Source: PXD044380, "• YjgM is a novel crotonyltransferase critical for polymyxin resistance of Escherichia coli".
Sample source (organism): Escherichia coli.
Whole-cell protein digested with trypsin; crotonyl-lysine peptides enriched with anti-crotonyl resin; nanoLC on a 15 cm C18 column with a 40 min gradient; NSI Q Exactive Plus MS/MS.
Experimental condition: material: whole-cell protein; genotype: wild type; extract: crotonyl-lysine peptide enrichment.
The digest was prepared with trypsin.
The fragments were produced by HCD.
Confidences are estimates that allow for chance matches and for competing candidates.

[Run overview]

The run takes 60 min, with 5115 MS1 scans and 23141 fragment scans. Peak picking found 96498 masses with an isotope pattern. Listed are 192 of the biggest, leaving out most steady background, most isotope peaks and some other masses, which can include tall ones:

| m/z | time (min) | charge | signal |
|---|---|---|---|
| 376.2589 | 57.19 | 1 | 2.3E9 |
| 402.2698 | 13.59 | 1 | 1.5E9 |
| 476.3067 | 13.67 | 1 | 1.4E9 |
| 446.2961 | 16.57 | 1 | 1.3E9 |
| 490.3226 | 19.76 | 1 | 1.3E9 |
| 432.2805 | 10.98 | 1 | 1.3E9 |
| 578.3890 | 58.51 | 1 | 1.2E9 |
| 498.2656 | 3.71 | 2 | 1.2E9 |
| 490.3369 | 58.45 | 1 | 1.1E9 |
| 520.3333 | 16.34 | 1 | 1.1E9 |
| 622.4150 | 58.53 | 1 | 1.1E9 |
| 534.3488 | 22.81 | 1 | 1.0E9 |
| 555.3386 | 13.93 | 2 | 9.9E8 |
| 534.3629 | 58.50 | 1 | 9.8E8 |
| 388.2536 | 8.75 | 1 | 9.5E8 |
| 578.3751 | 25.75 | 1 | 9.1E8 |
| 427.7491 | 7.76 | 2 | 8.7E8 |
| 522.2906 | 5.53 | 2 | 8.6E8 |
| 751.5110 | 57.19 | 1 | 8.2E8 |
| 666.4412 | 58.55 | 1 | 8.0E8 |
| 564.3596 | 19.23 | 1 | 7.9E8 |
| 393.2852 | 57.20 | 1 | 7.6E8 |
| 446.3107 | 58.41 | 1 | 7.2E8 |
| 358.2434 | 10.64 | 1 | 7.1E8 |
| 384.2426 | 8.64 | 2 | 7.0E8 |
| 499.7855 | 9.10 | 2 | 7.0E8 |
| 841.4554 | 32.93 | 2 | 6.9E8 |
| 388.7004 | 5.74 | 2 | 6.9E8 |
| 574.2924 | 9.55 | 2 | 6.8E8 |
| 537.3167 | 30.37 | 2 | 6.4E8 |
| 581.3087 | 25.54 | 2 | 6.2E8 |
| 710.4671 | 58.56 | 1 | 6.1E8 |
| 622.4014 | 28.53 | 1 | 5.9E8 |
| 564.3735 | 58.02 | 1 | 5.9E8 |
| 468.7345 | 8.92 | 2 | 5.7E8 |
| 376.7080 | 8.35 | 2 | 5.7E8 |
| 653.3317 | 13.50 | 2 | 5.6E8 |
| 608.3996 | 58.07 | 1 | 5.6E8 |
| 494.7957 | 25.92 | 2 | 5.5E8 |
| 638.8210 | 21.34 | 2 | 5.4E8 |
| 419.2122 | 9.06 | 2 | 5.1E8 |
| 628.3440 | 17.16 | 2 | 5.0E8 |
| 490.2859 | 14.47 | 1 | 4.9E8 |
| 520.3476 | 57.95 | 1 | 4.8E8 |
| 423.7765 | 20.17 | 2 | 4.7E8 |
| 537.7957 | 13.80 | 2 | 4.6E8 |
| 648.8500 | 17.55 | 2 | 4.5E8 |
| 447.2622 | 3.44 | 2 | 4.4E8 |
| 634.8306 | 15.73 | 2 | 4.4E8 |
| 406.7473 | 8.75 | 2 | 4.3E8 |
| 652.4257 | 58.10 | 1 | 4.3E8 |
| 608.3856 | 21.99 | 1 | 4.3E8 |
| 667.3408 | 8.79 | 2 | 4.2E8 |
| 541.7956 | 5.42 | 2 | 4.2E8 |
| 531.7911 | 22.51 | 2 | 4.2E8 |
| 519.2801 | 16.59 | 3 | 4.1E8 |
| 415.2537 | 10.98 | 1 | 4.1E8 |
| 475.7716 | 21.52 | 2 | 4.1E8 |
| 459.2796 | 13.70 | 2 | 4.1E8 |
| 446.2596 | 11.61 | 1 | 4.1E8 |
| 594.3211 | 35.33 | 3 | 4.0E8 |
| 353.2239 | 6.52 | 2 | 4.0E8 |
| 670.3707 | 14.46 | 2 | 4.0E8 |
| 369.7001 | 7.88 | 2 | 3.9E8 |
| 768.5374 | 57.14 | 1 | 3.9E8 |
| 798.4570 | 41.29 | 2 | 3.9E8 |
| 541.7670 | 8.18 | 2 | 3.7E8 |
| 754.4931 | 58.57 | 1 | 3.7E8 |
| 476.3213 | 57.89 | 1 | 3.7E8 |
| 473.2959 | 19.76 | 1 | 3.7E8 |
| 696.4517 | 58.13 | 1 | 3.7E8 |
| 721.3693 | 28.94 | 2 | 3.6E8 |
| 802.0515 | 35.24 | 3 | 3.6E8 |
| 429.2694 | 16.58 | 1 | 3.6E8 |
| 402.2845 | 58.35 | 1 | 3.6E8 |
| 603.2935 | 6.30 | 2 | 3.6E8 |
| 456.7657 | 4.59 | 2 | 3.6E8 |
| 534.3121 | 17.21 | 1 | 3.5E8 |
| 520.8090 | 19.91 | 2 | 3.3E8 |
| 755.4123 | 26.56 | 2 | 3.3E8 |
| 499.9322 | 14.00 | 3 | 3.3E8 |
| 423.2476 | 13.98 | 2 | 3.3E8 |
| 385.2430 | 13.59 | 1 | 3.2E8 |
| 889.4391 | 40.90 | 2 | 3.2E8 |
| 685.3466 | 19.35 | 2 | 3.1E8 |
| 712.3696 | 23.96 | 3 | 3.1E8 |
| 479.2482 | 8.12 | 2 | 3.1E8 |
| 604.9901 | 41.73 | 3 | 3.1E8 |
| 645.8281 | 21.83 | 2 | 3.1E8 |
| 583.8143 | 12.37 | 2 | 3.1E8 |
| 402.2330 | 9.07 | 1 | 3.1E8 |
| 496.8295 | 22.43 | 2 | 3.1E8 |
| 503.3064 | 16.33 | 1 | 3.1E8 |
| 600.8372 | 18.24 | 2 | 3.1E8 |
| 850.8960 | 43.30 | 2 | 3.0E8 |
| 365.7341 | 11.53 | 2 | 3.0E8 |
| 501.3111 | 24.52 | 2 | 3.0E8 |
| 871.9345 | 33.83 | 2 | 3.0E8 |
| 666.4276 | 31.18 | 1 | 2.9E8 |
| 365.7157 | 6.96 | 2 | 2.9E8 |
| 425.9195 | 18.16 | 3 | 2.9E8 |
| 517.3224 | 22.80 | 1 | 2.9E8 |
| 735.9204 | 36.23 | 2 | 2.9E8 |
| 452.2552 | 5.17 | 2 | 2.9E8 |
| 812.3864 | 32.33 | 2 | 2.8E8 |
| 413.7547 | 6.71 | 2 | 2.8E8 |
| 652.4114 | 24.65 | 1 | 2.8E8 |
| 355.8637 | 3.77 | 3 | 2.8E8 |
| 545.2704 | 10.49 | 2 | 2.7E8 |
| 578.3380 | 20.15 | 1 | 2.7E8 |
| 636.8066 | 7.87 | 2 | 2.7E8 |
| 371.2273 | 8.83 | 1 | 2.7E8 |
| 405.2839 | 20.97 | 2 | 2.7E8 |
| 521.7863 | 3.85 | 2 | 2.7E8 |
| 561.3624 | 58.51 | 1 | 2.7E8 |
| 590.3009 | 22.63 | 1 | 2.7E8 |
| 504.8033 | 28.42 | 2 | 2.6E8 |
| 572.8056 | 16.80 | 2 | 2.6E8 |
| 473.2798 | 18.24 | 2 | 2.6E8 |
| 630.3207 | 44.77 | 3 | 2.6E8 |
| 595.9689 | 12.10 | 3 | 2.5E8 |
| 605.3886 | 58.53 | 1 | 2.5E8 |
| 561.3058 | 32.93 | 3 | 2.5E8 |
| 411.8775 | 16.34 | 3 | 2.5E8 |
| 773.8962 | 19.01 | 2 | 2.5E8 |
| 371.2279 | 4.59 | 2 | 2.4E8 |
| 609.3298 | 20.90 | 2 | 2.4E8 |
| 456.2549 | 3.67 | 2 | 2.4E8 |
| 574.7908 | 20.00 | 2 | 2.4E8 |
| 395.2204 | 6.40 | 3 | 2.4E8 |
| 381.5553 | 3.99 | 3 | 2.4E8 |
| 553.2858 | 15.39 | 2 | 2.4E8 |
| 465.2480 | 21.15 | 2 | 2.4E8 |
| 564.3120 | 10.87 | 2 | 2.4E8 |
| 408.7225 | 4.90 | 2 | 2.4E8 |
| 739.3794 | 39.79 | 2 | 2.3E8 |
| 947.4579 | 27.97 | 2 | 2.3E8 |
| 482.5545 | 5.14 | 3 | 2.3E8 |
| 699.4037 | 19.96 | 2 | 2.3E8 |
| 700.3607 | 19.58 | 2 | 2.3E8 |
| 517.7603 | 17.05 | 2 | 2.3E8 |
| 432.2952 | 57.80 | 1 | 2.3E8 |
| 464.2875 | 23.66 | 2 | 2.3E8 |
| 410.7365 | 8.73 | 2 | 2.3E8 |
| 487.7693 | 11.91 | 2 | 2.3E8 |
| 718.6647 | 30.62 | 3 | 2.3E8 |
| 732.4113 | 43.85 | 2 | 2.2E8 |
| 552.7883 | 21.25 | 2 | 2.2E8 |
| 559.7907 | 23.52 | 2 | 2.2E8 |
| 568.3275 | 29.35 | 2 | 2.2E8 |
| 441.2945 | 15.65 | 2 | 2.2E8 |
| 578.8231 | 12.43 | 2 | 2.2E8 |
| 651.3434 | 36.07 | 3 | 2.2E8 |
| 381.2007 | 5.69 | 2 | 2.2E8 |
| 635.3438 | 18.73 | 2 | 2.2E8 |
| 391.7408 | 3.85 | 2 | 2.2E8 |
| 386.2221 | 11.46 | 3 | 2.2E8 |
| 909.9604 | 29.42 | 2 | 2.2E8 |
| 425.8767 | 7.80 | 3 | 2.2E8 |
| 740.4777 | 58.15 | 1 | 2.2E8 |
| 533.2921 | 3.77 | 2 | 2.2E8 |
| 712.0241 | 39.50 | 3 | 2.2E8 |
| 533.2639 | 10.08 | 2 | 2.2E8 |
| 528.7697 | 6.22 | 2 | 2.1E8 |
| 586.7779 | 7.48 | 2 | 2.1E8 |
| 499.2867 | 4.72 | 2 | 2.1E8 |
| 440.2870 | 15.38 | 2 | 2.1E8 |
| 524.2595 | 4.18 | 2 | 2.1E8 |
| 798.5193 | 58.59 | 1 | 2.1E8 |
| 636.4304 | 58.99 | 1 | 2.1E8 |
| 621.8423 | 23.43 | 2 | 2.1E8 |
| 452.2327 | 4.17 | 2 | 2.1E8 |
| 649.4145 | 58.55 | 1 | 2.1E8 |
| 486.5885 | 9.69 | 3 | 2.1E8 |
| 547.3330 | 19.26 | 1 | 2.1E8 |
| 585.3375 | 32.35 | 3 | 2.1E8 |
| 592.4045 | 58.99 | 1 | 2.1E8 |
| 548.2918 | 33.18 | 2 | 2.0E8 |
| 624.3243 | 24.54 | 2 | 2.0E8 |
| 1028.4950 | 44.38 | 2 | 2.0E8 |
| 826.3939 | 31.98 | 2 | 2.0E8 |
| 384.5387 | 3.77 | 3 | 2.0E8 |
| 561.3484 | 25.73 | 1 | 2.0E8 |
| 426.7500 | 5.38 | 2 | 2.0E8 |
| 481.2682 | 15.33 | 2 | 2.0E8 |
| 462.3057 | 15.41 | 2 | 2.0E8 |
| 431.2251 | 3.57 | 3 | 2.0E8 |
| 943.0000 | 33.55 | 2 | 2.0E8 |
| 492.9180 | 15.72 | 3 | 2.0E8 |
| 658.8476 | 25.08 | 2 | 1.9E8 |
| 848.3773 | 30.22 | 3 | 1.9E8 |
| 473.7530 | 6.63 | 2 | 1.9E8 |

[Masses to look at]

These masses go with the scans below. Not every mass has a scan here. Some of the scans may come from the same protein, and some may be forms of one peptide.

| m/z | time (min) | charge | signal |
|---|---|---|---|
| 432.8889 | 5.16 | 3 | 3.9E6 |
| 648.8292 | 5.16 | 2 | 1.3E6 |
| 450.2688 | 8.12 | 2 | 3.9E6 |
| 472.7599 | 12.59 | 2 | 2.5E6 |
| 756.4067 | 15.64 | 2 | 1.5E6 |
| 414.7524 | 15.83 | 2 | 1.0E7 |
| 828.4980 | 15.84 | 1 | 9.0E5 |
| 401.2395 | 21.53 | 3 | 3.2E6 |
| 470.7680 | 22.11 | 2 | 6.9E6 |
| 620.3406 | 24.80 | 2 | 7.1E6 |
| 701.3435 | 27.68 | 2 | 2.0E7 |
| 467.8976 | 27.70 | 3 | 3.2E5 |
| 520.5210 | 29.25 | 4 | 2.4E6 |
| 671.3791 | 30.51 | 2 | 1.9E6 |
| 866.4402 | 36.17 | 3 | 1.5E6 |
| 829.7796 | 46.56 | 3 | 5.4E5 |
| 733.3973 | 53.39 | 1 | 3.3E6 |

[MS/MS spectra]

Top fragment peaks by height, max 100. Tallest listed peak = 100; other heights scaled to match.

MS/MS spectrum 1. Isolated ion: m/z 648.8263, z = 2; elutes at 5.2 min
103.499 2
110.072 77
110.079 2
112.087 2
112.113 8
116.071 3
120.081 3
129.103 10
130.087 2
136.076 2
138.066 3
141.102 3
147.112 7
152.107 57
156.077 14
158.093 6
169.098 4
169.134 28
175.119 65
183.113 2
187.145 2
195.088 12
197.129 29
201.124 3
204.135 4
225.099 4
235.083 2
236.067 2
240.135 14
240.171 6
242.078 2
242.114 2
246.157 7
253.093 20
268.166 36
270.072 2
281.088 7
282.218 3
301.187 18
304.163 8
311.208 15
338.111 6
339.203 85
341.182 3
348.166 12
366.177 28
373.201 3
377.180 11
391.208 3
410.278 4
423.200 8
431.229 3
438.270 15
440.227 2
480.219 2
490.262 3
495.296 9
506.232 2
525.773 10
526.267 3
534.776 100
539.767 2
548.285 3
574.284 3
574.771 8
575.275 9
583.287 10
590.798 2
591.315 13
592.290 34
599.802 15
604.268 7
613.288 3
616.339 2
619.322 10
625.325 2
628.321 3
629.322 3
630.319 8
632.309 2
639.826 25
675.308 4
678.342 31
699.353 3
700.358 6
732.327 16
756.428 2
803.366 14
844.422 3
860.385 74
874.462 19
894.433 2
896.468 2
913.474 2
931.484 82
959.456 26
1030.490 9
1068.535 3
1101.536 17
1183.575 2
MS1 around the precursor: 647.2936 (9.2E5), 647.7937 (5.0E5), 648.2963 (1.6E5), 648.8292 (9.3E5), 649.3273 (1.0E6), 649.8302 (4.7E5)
Likeliest peptide: IDHGK(+68.03)STLSDR
Est. probability: 90%
Alternative assignments: none
Protein: Elongation factor 4 (lepA, P60787)
Fragment ions: 175.119: y1 +R; 377.180: y3 +SD; 490.262: y4 +L; 591.315: y5 +T; 678.342: y6 +S; 874.462: y7 +K(+68.03); 931.484: y8 +G; 1068.535: y9 +H; 534.776: y9²⁺; 1183.575: y10 +D; 592.290: y10²⁺; 366.177: b3 +IDH; 423.200: b4 +G; 619.322: b5 +K(+68.03); 158.093: y1-NH3; 574.284: y5-NH3; 913.474: y8-H2O; 525.773: y9-H2O²⁺; 526.267: y9-NH3²⁺; 583.287: y10-H2O²⁺; 348.166: b3-H2O; 201.124: a2; 639.826: precursor-H2O²⁺; 195.088: internal-HG; 225.099: internal-DH-CO; 253.093: internal-DH; 341.182: internal-GK(+68.03)S; 391.208: internal-HGK(+68.03); 110.072: immonium H; 112.087: immonium R-NH3

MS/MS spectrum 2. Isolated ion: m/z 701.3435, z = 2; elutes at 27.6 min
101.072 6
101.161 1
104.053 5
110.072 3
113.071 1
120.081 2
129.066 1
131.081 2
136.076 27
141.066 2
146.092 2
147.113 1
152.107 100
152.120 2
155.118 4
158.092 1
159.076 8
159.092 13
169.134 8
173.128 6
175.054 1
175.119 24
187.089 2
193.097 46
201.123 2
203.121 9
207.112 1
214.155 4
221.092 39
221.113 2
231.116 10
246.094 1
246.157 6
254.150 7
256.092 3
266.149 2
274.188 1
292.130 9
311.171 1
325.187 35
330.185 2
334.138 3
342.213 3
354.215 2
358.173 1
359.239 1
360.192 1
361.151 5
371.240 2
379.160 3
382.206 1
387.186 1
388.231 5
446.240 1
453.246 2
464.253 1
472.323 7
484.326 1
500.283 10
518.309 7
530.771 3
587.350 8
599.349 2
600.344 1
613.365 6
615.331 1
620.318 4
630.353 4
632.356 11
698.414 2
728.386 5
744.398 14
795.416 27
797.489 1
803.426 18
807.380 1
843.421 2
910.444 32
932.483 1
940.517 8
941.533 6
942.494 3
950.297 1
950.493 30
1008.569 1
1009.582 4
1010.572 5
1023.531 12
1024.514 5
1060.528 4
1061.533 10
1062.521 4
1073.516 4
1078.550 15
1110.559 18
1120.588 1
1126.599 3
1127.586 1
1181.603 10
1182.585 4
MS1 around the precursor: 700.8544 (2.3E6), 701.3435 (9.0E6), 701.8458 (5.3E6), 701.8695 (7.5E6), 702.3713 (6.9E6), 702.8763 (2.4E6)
Likeliest peptide: GYASLDYNFK(+68.03)R
Est. probability: 99%
Alternative assignments: none
Protein: Elongation factor 4 (lepA, P60787)
Fragment ions: 175.119: y1 +R; 371.240: y2 +K(+68.03); 518.309: y3 +F; 632.356: y4 +N; 795.416: y5 +Y; 910.444: y6 +D; 1023.531: y7 +L; 1110.559: y8 +S; 1181.603: y9 +A; 221.092: b2 +GY; 292.130: b3 +A; 379.160: b4 +S; 158.092: y1-NH3; 354.215: y2-NH3; 615.331: y4-NH3; 361.151: b4-H2O; 193.097: a2; 387.186: internal-ASLD; 120.081: immonium F; 136.076: immonium Y

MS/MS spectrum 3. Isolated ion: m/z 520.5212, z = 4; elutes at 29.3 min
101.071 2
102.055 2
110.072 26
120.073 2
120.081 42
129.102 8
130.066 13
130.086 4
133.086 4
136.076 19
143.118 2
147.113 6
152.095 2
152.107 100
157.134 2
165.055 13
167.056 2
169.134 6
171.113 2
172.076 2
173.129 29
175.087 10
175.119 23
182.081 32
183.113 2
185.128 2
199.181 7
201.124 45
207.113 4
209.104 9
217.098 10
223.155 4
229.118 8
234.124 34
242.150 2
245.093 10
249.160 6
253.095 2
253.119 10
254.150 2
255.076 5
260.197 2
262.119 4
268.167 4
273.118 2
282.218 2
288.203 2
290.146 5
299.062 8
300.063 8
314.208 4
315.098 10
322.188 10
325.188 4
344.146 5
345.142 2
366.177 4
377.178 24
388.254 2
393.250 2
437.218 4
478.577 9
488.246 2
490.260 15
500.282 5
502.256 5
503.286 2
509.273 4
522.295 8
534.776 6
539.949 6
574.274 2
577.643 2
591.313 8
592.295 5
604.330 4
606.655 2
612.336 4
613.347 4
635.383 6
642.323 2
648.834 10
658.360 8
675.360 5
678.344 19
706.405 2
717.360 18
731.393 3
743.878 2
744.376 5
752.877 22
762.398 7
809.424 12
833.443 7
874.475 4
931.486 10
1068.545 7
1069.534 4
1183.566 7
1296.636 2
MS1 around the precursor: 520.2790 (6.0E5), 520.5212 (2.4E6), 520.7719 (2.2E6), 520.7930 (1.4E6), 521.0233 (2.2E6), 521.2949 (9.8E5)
Against scan 1, the neutral mass is about 782.42 Da heavier. Recurring here: that scan's y5, y6, y7, y8, y9, y9²⁺, y10 and y10²⁺.
Likeliest peptide: NFSIIAHIDHGK(+68.03)STLSDR
Est. probability: 99%
Alternative assignments: none
Protein: Elongation factor 4 (lepA, P60787)
Fragment ions: 175.119: y1 +R; 290.146: y2 +D; 377.178: y3 +S; 490.260: y4 +L; 591.313: y5 +T; 678.344: y6 +S; 874.475: y7 +K(+68.03); 931.486: y8 +G; 1068.545: y9 +H; 534.776: y9²⁺; 1183.566: y10 +D; 592.295: y10²⁺; 648.834: y11²⁺ +I; 717.360: y12²⁺ +H; 478.577: y12³⁺; 752.877: y13²⁺ +A; 502.256: y13³⁺; 809.424: y14²⁺ +I; 539.949: y14³⁺; 577.643: y15³⁺ +I; 606.655: y16³⁺ +S; 262.119: b2 +NF; 273.118: y2-NH3; 743.878: y13-H2O²⁺; 245.093: b2-NH3; 234.124: a2; 314.208: internal-SII; 322.188: internal-IAH; 366.177: internal-HID; 110.072: immonium H; 120.081: immonium F

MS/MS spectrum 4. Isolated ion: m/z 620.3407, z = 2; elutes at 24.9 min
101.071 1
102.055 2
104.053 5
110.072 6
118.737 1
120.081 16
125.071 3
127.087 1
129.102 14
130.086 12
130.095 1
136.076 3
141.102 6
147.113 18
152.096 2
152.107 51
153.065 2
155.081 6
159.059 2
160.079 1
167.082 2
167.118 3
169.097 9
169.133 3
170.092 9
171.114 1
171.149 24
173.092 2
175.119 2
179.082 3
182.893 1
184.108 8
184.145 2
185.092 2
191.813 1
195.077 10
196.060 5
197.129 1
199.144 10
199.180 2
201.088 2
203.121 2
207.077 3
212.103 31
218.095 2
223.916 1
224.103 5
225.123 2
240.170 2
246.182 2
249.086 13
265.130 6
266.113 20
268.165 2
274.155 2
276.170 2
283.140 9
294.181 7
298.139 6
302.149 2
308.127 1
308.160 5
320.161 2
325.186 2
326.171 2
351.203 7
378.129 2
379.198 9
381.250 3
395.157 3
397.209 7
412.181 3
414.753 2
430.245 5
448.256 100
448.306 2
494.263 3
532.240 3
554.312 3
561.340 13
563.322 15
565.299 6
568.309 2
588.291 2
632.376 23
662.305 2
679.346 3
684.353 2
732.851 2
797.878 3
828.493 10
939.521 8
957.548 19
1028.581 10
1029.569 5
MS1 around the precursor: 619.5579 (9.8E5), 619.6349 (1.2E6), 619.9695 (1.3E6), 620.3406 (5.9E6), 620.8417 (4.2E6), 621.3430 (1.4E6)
Likeliest peptide: NPAEK(+68.03)ALPGFK
Est. probability: 99%
Alternative assignments: none
Protein: Elongation factor 4 (lepA, P60787)
Fragment ions: 147.113: y1 +K; 294.181: y2 +F; 351.203: y3 +G; 448.256: y4 +P; 561.340: y5 +L; 632.376: y6 +A; 828.493: y7 +K(+68.03); 414.753: y7²⁺; 957.548: y8 +E; 1028.581: y9 +A; 563.322: y10²⁺ +P; 212.103: b2 +NP; 283.140: b3 +A; 412.181: b4 +E; 679.346: b6 +K(+68.03)A; 129.102: y1-H2O; 130.086: y1-NH3; 276.170: y2-H2O; 430.245: y4-H2O; 939.521: y8-H2O; 554.312: y10-H2O²⁺; 195.077: b2-NH3; 265.130: b3-H2O; 266.113: b3-NH3; 395.157: b4-NH3; 184.108: a2; 127.087: internal-PG-CO; 141.102: internal-PA-CO; 155.081: internal-PG; 169.097: internal-PA; 173.092: internal-AE-CO; 201.088: internal-AE; 240.170: internal-K(+68.03)A-CO; 268.165: internal-K(+68.03)A; 298.139: internal-PAE; 302.149: internal-PGF; 308.160: internal-EK(+68.03)-H2O; 326.171: internal-EK(+68.03); 379.198: internal-AEK(+68.03)-H2O; 381.250: internal-K(+68.03)AL; 397.209: internal-AEK(+68.03); 494.263: internal-PAEK(+68.03); 565.299: internal-PAEK(+68.03)A; 102.055: immonium E; 120.081: immonium F

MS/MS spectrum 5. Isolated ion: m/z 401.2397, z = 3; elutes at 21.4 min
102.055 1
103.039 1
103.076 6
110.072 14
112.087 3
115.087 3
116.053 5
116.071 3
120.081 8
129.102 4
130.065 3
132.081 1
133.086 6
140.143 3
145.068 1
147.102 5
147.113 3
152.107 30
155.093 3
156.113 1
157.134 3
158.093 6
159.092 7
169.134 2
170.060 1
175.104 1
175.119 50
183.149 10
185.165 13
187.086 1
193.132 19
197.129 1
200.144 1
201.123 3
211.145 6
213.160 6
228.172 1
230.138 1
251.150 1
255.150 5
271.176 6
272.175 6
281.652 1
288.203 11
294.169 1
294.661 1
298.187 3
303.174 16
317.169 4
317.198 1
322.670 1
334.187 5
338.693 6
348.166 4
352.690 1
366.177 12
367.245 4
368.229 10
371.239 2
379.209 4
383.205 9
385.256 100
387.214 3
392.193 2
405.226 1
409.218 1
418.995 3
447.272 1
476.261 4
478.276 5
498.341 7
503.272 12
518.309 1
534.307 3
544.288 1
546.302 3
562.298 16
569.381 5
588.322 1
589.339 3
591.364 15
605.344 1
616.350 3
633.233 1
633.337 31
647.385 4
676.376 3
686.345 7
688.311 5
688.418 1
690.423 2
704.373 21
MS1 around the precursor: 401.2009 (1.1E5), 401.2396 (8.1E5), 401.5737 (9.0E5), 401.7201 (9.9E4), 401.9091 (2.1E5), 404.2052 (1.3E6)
Likeliest peptide: DLHK(+68.03)AAIPLR
Est. probability: 99%
Alternative assignments: none
Protein: Flagellar brake protein YcgR (ycgR, P76010)
Fragment ions: 175.119: y1 +R; 288.203: y2 +L; 385.256: y3 +P; 193.132: y3²⁺; 498.341: y4 +I; 569.381: y5 +A; 366.177: b3 +DLH; 562.298: b4 +K(+68.03); 281.652: b4²⁺; 633.337: b5 +A; 317.169: b5²⁺; 704.373: b6 +A; 352.690: b6²⁺; 158.093: y1-NH3; 271.176: y2-NH3; 367.245: y3-H2O; 368.229: y3-NH3; 348.166: b3-H2O; 544.288: b4-H2O; 201.123: a2; 534.307: a4; 605.344: a5; 676.376: a6; 183.149: internal-IP-CO; 211.145: internal-IP; 251.150: internal-LH; 334.187: internal-HK(+68.03); 405.226: internal-HK(+68.03)A; 447.272: internal-LHK(+68.03); 476.261: internal-HK(+68.03)AA; 518.309: internal-LHK(+68.03)A; 110.072: immonium H; 112.087: immonium R-NH3

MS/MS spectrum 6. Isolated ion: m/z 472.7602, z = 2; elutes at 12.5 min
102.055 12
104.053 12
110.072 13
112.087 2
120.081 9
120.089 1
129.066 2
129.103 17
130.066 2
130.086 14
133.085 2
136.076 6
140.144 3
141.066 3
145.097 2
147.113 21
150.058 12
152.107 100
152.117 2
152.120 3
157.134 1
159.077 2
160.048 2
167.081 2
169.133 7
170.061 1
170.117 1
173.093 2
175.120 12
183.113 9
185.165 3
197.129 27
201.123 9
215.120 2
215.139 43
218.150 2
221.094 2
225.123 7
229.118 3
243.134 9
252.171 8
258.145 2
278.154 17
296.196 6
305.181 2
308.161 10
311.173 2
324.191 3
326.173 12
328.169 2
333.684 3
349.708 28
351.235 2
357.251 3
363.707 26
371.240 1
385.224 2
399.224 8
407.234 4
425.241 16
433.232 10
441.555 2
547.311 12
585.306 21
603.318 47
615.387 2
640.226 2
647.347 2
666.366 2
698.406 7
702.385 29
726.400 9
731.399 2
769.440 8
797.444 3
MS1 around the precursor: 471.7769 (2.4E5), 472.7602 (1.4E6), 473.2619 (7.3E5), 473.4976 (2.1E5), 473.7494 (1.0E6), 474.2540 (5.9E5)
Likeliest peptide: ELVEK(+68.03)MK
Est. probability: 60%
Alternative assignments: none
Protein: Elongation factor 4 (lepA, P60787), if the peptide is right
Fragment ions: 147.113: y1 +K; 278.154: y2 +M; 603.318: y4 +EK(+68.03); 702.385: y5 +V; 243.134: b2 +EL; 129.103: y1-H2O; 130.086: y1-NH3; 585.306: y4-H2O; 225.123: b2-H2O; 324.191: b3-H2O; 102.055: a1; 215.139: a2; 425.241: internal-VEK(+68.03); 104.053: immonium M

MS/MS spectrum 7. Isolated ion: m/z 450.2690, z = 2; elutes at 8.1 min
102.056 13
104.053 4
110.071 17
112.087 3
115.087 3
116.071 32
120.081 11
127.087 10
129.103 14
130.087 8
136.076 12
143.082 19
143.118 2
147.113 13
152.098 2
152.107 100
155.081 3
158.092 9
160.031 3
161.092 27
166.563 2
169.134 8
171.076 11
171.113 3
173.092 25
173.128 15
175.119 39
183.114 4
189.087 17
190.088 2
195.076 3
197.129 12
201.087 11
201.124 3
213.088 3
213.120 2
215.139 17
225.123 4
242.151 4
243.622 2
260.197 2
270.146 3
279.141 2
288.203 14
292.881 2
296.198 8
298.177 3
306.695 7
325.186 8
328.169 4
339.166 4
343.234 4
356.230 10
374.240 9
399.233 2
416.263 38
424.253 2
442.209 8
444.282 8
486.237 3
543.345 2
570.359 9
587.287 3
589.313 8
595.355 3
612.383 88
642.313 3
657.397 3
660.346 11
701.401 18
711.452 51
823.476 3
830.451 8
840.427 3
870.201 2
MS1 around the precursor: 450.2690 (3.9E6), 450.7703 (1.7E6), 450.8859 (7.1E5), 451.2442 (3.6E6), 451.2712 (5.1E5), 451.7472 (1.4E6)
Likeliest peptide: STVK(+68.03)QLR
Est. probability: 99%
Alternative assignments: none
Protein: Elongation factor 4 (lepA, P60787)
Fragment ions: 175.119: y1 +R; 288.203: y2 +L; 416.263: y3 +Q; 612.383: y4 +K(+68.03); 306.695: y4²⁺; 711.452: y5 +V; 356.230: y5²⁺; 189.087: b2 +ST; 158.092: y1-NH3; 399.233: y3-NH3; 595.355: y4-NH3; 171.076: b2-H2O; 270.146: b3-H2O; 161.092: a2; 424.253: internal-VK(+68.03)Q; 112.087: immonium R-NH3

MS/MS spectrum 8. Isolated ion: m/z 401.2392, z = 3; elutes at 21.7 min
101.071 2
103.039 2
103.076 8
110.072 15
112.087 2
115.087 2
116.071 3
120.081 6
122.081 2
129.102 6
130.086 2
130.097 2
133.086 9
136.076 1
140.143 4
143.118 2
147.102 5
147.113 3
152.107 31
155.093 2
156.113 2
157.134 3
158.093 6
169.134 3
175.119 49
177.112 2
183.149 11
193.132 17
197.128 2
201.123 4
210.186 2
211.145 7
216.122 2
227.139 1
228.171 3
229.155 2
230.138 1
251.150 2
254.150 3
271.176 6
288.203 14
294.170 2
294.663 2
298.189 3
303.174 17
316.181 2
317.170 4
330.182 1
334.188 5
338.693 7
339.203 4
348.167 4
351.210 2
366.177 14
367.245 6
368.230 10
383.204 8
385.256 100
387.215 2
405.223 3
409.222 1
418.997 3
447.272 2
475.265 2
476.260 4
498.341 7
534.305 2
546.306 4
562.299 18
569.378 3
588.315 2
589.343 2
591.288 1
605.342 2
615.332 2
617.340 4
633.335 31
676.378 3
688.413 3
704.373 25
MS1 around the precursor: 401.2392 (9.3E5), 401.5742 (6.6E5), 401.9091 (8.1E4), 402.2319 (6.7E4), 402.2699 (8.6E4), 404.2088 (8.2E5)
The same precursor as scan 5 and at about the same time. The peaks in common include that scan's b5²⁺, b6, y1, y2, y3, y3²⁺, y4 and y5.
Likeliest peptide: DLHK(+68.03)AAIPLR
Est. probability: 99%
Alternative assignments: none
Protein: Flagellar brake protein YcgR (ycgR, P76010)
Fragment ions: 175.119: y1 +R; 288.203: y2 +L; 385.256: y3 +P; 193.132: y3²⁺; 498.341: y4 +I; 569.378: y5 +A; 366.177: b3 +DLH; 562.299: b4 +K(+68.03); 633.335: b5 +A; 317.170: b5²⁺; 704.373: b6 +A; 158.093: y1-NH3; 271.176: y2-NH3; 367.245: y3-H2O; 368.230: y3-NH3; 348.167: b3-H2O; 201.123: a2; 534.305: a4; 605.342: a5; 676.378: a6; 183.149: internal-IP-CO; 211.145: internal-IP; 251.150: internal-LH; 334.188: internal-HK(+68.03); 339.203: internal-K(+68.03)AA; 405.223: internal-HK(+68.03)A; 447.272: internal-LHK(+68.03); 476.260: internal-HK(+68.03)AA; 110.072: immonium H; 112.087: immonium R-NH3

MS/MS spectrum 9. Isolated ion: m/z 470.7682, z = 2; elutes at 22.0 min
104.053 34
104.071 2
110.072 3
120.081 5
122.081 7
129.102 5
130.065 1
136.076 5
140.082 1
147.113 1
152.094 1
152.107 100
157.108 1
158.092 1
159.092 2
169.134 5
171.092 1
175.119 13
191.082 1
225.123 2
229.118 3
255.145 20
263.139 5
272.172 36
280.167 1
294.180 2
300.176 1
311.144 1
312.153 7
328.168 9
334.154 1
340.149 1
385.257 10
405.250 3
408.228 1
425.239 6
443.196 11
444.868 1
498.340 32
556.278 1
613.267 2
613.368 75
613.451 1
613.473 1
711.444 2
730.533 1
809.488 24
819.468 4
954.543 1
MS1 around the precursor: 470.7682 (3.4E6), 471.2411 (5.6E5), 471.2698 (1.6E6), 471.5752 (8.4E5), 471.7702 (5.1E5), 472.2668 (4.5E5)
Likeliest peptide: MK(+68.03)DLIPR
Est. probability: 99%
Alternative assignments: none
Protein: Elongation factor 4 (lepA, P60787)
Fragment ions: 175.119: y1 +R; 272.172: y2 +P; 385.257: y3 +I; 498.340: y4 +L; 613.368: y5 +D; 809.488: y6 +K(+68.03); 405.250: y6²⁺; 328.168: b2 +MK(+68.03); 443.196: b3 +D; 556.278: b4 +L; 157.108: y1-H2O; 158.092: y1-NH3; 255.145: y2-NH3; 311.144: b2-NH3; 300.176: a2; 229.118: internal-DL; 312.153: internal-K(+68.03)D; 425.239: internal-K(+68.03)DL; 104.053: immonium M

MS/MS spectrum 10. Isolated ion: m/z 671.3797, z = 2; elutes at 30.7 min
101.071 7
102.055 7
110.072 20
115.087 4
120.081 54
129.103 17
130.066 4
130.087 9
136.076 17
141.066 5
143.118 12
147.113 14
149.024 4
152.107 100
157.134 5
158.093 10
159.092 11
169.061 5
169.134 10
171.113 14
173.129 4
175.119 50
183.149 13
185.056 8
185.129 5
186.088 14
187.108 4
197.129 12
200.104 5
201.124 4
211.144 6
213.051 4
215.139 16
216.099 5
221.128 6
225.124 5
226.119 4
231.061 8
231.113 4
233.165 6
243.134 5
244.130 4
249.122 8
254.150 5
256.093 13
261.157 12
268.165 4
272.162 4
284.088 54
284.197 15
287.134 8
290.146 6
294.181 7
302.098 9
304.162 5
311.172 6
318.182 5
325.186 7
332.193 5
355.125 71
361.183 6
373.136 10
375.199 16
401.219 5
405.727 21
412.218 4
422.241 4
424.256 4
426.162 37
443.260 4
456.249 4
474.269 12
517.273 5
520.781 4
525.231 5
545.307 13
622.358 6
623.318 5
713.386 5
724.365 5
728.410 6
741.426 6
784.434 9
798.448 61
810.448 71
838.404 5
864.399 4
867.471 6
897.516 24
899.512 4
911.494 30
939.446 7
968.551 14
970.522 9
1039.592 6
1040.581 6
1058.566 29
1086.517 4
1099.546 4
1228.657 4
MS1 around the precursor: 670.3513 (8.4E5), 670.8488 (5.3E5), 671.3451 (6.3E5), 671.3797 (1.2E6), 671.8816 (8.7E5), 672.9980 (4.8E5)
Likeliest peptide: LGIFTPK(+68.03)QVDR
Est. probability: 99%
Alternative assignments: none
Protein: Elongation factor 4 (lepA, P60787)
Fragment ions: 175.119: y1 +R; 290.146: y2 +D; 517.273: y4 +QV; 810.448: y6 +PK(+68.03); 405.727: y6²⁺; 911.494: y7 +T; 456.249: y7²⁺; 1058.566: y8 +F; 171.113: b2 +LG; 284.197: b3 +I; 158.093: y1-NH3; 520.781: y8-H2O²⁺; 143.118: a2; 318.182: internal-GIF; 422.241: internal-PK(+68.03)Q; 424.256: internal-K(+68.03)QV; 101.071: immonium Q; 120.081: immonium F

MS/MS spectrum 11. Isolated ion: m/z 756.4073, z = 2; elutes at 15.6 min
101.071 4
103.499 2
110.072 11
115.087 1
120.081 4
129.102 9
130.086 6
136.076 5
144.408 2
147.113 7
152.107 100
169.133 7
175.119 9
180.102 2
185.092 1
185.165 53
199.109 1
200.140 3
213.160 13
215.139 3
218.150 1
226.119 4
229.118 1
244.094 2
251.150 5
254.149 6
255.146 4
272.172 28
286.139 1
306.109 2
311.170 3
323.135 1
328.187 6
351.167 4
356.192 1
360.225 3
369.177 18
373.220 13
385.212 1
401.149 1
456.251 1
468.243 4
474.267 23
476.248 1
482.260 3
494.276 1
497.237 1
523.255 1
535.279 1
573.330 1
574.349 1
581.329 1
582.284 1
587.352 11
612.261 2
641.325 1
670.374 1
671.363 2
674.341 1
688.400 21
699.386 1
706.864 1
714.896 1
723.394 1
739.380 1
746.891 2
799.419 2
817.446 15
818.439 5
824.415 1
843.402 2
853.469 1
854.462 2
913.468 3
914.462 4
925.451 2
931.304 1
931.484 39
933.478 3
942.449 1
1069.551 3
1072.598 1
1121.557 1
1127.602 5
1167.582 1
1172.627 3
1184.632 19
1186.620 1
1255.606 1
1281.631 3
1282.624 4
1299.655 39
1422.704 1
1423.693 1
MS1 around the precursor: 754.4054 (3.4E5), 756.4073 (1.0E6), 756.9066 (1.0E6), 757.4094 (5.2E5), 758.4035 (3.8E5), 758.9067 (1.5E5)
Likeliest peptide: VIDGK(+68.03)NETITTPR
Est. probability: 99%
Alternative assignments: none
Protein: Flagellar brake protein YcgR (ycgR, P76010)
Fragment ions: 175.119: y1 +R; 272.172: y2 +P; 373.220: y3 +T; 474.267: y4 +T; 587.352: y5 +I; 688.400: y6 +T; 817.446: y7 +E; 931.484: y8 +N; 1127.602: y9 +K(+68.03); 1184.632: y10 +G; 1299.655: y11 +D; 213.160: b2 +VI; 328.187: b3 +D; 385.212: b4 +G; 581.329: b5 +K(+68.03); 824.415: b7 +NE; 255.146: y2-NH3; 356.192: y3-NH3; 913.468: y8-H2O; 914.462: y8-NH3; 1282.624: y11-NH3; 641.325: y11-H2O²⁺; 185.165: a2; 199.109: internal-TP; 215.139: internal-TI; 229.118: internal-ID; 244.094: internal-NE; 254.149: internal-GK(+68.03); 286.139: internal-IDG; 311.170: internal-K(+68.03)N; 369.177: internal-DGK(+68.03); 482.260: internal-IDGK(+68.03); 497.237: internal-GK(+68.03)NE

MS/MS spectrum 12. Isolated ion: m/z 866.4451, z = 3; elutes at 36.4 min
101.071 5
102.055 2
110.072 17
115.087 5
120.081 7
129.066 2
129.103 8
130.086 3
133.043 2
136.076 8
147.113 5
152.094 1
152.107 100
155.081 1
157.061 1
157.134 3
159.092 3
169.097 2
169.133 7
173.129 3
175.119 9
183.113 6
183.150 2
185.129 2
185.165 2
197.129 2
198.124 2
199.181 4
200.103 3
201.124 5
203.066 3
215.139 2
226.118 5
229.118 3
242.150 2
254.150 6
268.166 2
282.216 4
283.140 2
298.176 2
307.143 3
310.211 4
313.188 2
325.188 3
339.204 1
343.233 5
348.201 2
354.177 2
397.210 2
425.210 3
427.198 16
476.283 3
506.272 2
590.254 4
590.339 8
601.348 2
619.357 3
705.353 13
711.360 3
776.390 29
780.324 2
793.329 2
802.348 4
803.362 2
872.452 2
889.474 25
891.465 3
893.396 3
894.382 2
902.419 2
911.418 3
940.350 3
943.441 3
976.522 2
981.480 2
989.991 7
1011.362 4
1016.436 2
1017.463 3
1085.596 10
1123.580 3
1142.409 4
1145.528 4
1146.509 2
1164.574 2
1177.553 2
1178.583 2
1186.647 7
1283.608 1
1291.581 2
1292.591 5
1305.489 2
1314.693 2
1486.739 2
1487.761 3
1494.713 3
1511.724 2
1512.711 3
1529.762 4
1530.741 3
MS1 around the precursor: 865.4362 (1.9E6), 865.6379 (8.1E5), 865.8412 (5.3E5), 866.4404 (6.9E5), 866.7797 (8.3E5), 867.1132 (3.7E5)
Likeliest peptide: ISAPLHPPYFC(+57.02)QTK(+68.03)LADNSTLR
Est. probability: 99%
Alternative assignments: none
Protein: Flagellar brake protein YcgR (ycgR, P76010)
Fragment ions: 175.119: y1 +R; 476.283: y4 +STL; 705.353: y6 +DN; 776.390: y7 +A; 889.474: y8 +L; 1085.596: y9 +K(+68.03); 1186.647: y10 +T; 1314.693: y11 +Q; 989.991: y16²⁺; 201.124: b2 +IS; 619.357: b6; 976.522: b9 +PPY; 872.452: y8-NH3; 981.480: y16-NH3²⁺; 183.113: b2-H2O; 254.150: b3-H2O; 601.348: b6-H2O; 1494.713: b13-H2O; 173.129: a2; 348.201: internal-PLH; 793.329: internal-PPYFC(+57.02)Q; 101.071: immonium Q; 110.072: immonium H; 120.081: immonium F; 133.043: immonium C(cam); 136.076: immonium Y

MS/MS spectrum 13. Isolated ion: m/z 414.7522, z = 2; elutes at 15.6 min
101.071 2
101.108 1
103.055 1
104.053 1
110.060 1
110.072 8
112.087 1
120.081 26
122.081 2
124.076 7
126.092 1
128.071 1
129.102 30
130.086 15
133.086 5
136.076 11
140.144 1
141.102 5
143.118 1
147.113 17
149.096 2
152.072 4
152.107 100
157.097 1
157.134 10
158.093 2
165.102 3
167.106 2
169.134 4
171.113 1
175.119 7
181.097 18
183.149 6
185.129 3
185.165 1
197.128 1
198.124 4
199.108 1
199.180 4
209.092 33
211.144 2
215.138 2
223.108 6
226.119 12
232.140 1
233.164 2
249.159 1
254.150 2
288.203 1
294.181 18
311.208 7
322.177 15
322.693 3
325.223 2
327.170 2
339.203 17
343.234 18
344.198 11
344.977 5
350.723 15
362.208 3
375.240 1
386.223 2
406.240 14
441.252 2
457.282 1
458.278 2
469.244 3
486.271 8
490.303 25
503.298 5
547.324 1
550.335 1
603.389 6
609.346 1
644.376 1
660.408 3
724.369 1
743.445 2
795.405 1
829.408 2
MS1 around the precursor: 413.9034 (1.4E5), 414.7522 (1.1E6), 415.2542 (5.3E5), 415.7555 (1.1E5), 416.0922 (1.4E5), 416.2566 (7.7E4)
Likeliest peptide: ALPGFK(+68.03)K
Est. probability: 99%
Alternative assignments: none
Protein: Elongation factor 4 (lepA, P60787)
Fragment ions: 147.113: y1 +K; 343.234: y2 +K(+68.03); 490.303: y3 +F; 547.324: y4 +G; 644.376: y5 +P; 322.693: y5²⁺; 185.129: b2 +AL; 339.203: b4 +PG; 486.271: b5 +F; 129.102: y1-H2O; 130.086: y1-NH3; 325.223: y2-H2O; 157.134: a2; 311.208: a4; 458.278: a5; 406.240: precursor-NH3²⁺; 101.108: immonium K; 120.081: immonium F

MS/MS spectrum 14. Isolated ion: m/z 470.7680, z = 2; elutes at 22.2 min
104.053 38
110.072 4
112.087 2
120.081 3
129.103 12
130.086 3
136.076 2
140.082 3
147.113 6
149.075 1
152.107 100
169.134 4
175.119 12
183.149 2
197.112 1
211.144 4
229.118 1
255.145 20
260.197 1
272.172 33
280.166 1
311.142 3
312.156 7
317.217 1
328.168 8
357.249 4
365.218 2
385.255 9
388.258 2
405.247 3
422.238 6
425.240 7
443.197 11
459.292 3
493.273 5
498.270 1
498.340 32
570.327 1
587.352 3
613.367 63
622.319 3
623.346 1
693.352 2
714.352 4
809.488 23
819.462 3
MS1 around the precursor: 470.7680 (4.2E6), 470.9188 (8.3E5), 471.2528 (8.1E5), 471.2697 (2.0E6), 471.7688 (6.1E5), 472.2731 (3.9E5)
The same precursor as scan 9 and at about the same time. The peaks in common include scan 9's b3, y1, y2, y3, y4, y5, y6 and y6²⁺.
Likeliest peptide: MK(+68.03)DLIPR
Est. probability: 99%
Alternative assignments: none
Protein: Elongation factor 4 (lepA, P60787)
Fragment ions: 175.119: y1 +R; 272.172: y2 +P; 385.255: y3 +I; 498.340: y4 +L; 613.367: y5 +D; 809.488: y6 +K(+68.03); 405.247: y6²⁺; 328.168: b2 +MK(+68.03); 443.197: b3 +D; 255.145: y2-NH3; 311.142: b2-NH3; 183.149: internal-IP-CO; 211.144: internal-IP; 229.118: internal-DL; 312.156: internal-K(+68.03)D; 425.240: internal-K(+68.03)DL; 104.053: immonium M; 112.087: immonium R-NH3

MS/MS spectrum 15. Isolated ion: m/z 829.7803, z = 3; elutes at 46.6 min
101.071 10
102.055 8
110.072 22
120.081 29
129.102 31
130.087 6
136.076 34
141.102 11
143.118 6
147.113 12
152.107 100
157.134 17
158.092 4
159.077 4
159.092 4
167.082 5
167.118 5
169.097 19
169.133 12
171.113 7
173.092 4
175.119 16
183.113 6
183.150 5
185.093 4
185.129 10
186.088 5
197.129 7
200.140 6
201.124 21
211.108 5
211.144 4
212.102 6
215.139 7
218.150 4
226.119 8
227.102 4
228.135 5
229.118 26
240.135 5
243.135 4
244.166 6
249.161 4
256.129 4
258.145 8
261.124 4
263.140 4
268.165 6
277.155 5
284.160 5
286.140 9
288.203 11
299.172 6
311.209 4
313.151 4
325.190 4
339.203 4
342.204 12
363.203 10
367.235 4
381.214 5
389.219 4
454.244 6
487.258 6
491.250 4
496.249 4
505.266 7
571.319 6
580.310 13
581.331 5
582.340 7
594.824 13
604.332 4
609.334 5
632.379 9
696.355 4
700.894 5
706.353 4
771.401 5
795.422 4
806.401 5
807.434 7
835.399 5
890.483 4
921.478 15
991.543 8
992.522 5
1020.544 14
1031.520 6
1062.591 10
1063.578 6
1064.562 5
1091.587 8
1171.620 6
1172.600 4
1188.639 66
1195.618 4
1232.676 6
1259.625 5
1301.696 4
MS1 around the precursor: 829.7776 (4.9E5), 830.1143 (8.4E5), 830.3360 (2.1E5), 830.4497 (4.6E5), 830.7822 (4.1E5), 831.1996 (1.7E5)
Likeliest peptide: EVIYVDSPSK(+68.03)LPAVNNIYELR
Est. probability: 99%
Alternative assignments: none
Protein: Elongation factor 4 (lepA, P60787)
Fragment ions: 175.119: y1 +R; 288.203: y2 +L; 580.310: y4 +YE; 807.434: y6 +NI; 921.478: y7 +N; 1020.544: y8 +V; 1091.587: y9 +A; 1188.639: y10 +P; 594.824: y10²⁺; 229.118: b2 +EV; 342.204: b3 +I; 505.266: b4 +Y; 604.332: b5 +V; 806.401: b7 +DS; 158.092: y1-NH3; 1171.620: y10-NH3; 1064.562: y18-H2O²⁺; 211.108: b2-H2O; 487.258: b4-H2O; 102.055: a1; 201.124: a2; 268.165: internal-PAV; 363.203: internal-PSK(+68.03)-H2O; 381.214: internal-PSK(+68.03); 491.250: internal-IYVD; 496.249: internal-PAVNN; 609.334: internal-PAVNNI; 136.076: immonium Y

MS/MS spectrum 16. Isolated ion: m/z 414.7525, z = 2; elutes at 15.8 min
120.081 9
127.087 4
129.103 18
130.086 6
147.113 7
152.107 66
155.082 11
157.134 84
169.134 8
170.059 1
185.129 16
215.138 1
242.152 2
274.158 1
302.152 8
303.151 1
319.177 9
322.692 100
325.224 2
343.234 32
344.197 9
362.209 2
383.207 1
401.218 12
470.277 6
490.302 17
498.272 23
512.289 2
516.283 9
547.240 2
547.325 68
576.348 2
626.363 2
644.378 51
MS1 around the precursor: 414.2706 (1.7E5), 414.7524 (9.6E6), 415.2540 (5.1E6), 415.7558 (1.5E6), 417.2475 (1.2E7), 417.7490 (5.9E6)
The same precursor as scan 13 and at about the same time. Recurring here: scan 13's b2, y1, y2, y3, y4, y5 and y5²⁺.
Likeliest peptide: ALPGFK(+68.03)K
Est. probability: 99%
Alternative assignments: none
Protein: Elongation factor 4 (lepA, P60787)
Fragment ions: 147.113: y1 +K; 343.234: y2 +K(+68.03); 490.302: y3 +F; 547.325: y4 +G; 644.378: y5 +P; 322.692: y5²⁺; 185.129: b2 +AL; 129.103: y1-H2O; 130.086: y1-NH3; 325.224: y2-H2O; 157.134: a2; 127.087: internal-PG-CO; 155.082: internal-PG; 302.152: internal-PGF; 344.197: internal-FK(+68.03); 401.218: internal-GFK(+68.03); 498.272: internal-PGFK(+68.03); 120.081: immonium F

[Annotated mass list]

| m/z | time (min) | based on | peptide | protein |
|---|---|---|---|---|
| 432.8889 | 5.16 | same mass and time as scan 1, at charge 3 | IDHGK(+68.03)STLSDR | lepA |
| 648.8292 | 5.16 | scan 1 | IDHGK(+68.03)STLSDR | lepA |
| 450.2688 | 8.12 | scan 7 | STVK(+68.03)QLR | lepA |
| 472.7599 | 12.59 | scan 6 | ELVEK(+68.03)MK (uncertain) | lepA, if the peptide is right |
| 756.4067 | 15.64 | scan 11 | VIDGK(+68.03)NETITTPR | ycgR |
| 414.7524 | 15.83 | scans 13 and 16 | ALPGFK(+68.03)K | lepA |
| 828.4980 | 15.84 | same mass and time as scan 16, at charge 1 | ALPGFK(+68.03)K | lepA |
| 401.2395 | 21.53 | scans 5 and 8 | DLHK(+68.03)AAIPLR | ycgR |
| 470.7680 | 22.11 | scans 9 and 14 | MK(+68.03)DLIPR | lepA |
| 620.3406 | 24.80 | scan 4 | NPAEK(+68.03)ALPGFK | lepA |
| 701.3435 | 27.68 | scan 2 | GYASLDYNFK(+68.03)R | lepA |
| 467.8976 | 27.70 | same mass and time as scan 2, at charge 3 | GYASLDYNFK(+68.03)R | lepA |
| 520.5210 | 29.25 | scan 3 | NFSIIAHIDHGK(+68.03)STLSDR | lepA |
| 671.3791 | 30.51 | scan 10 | LGIFTPK(+68.03)QVDR | lepA |
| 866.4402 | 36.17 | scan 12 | ISAPLHPPYFC(+57.02)QTK(+68.03)LADNSTLR | ycgR |
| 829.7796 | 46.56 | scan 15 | EVIYVDSPSK(+68.03)LPAVNNIYELR | lepA |
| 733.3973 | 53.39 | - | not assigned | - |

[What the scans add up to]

- Scans 1, 2, 3, 4, 7, 9, 10, 13, 14, 15 and 16: 9 peptides of Elongation factor 4 (lepA, P60787). These scans cover residues 6-23, 237-247, 279-290, 380-400, 464-474, 515-521 and 540-546 of its 599 residues. Scan 6 may belong here too.
- Scans 5, 8, 11 and 12: 3 peptides of Flagellar brake protein YcgR (ycgR, P76010). These scans cover residues 22-31, 119-140 and 196-208 of its 244 residues.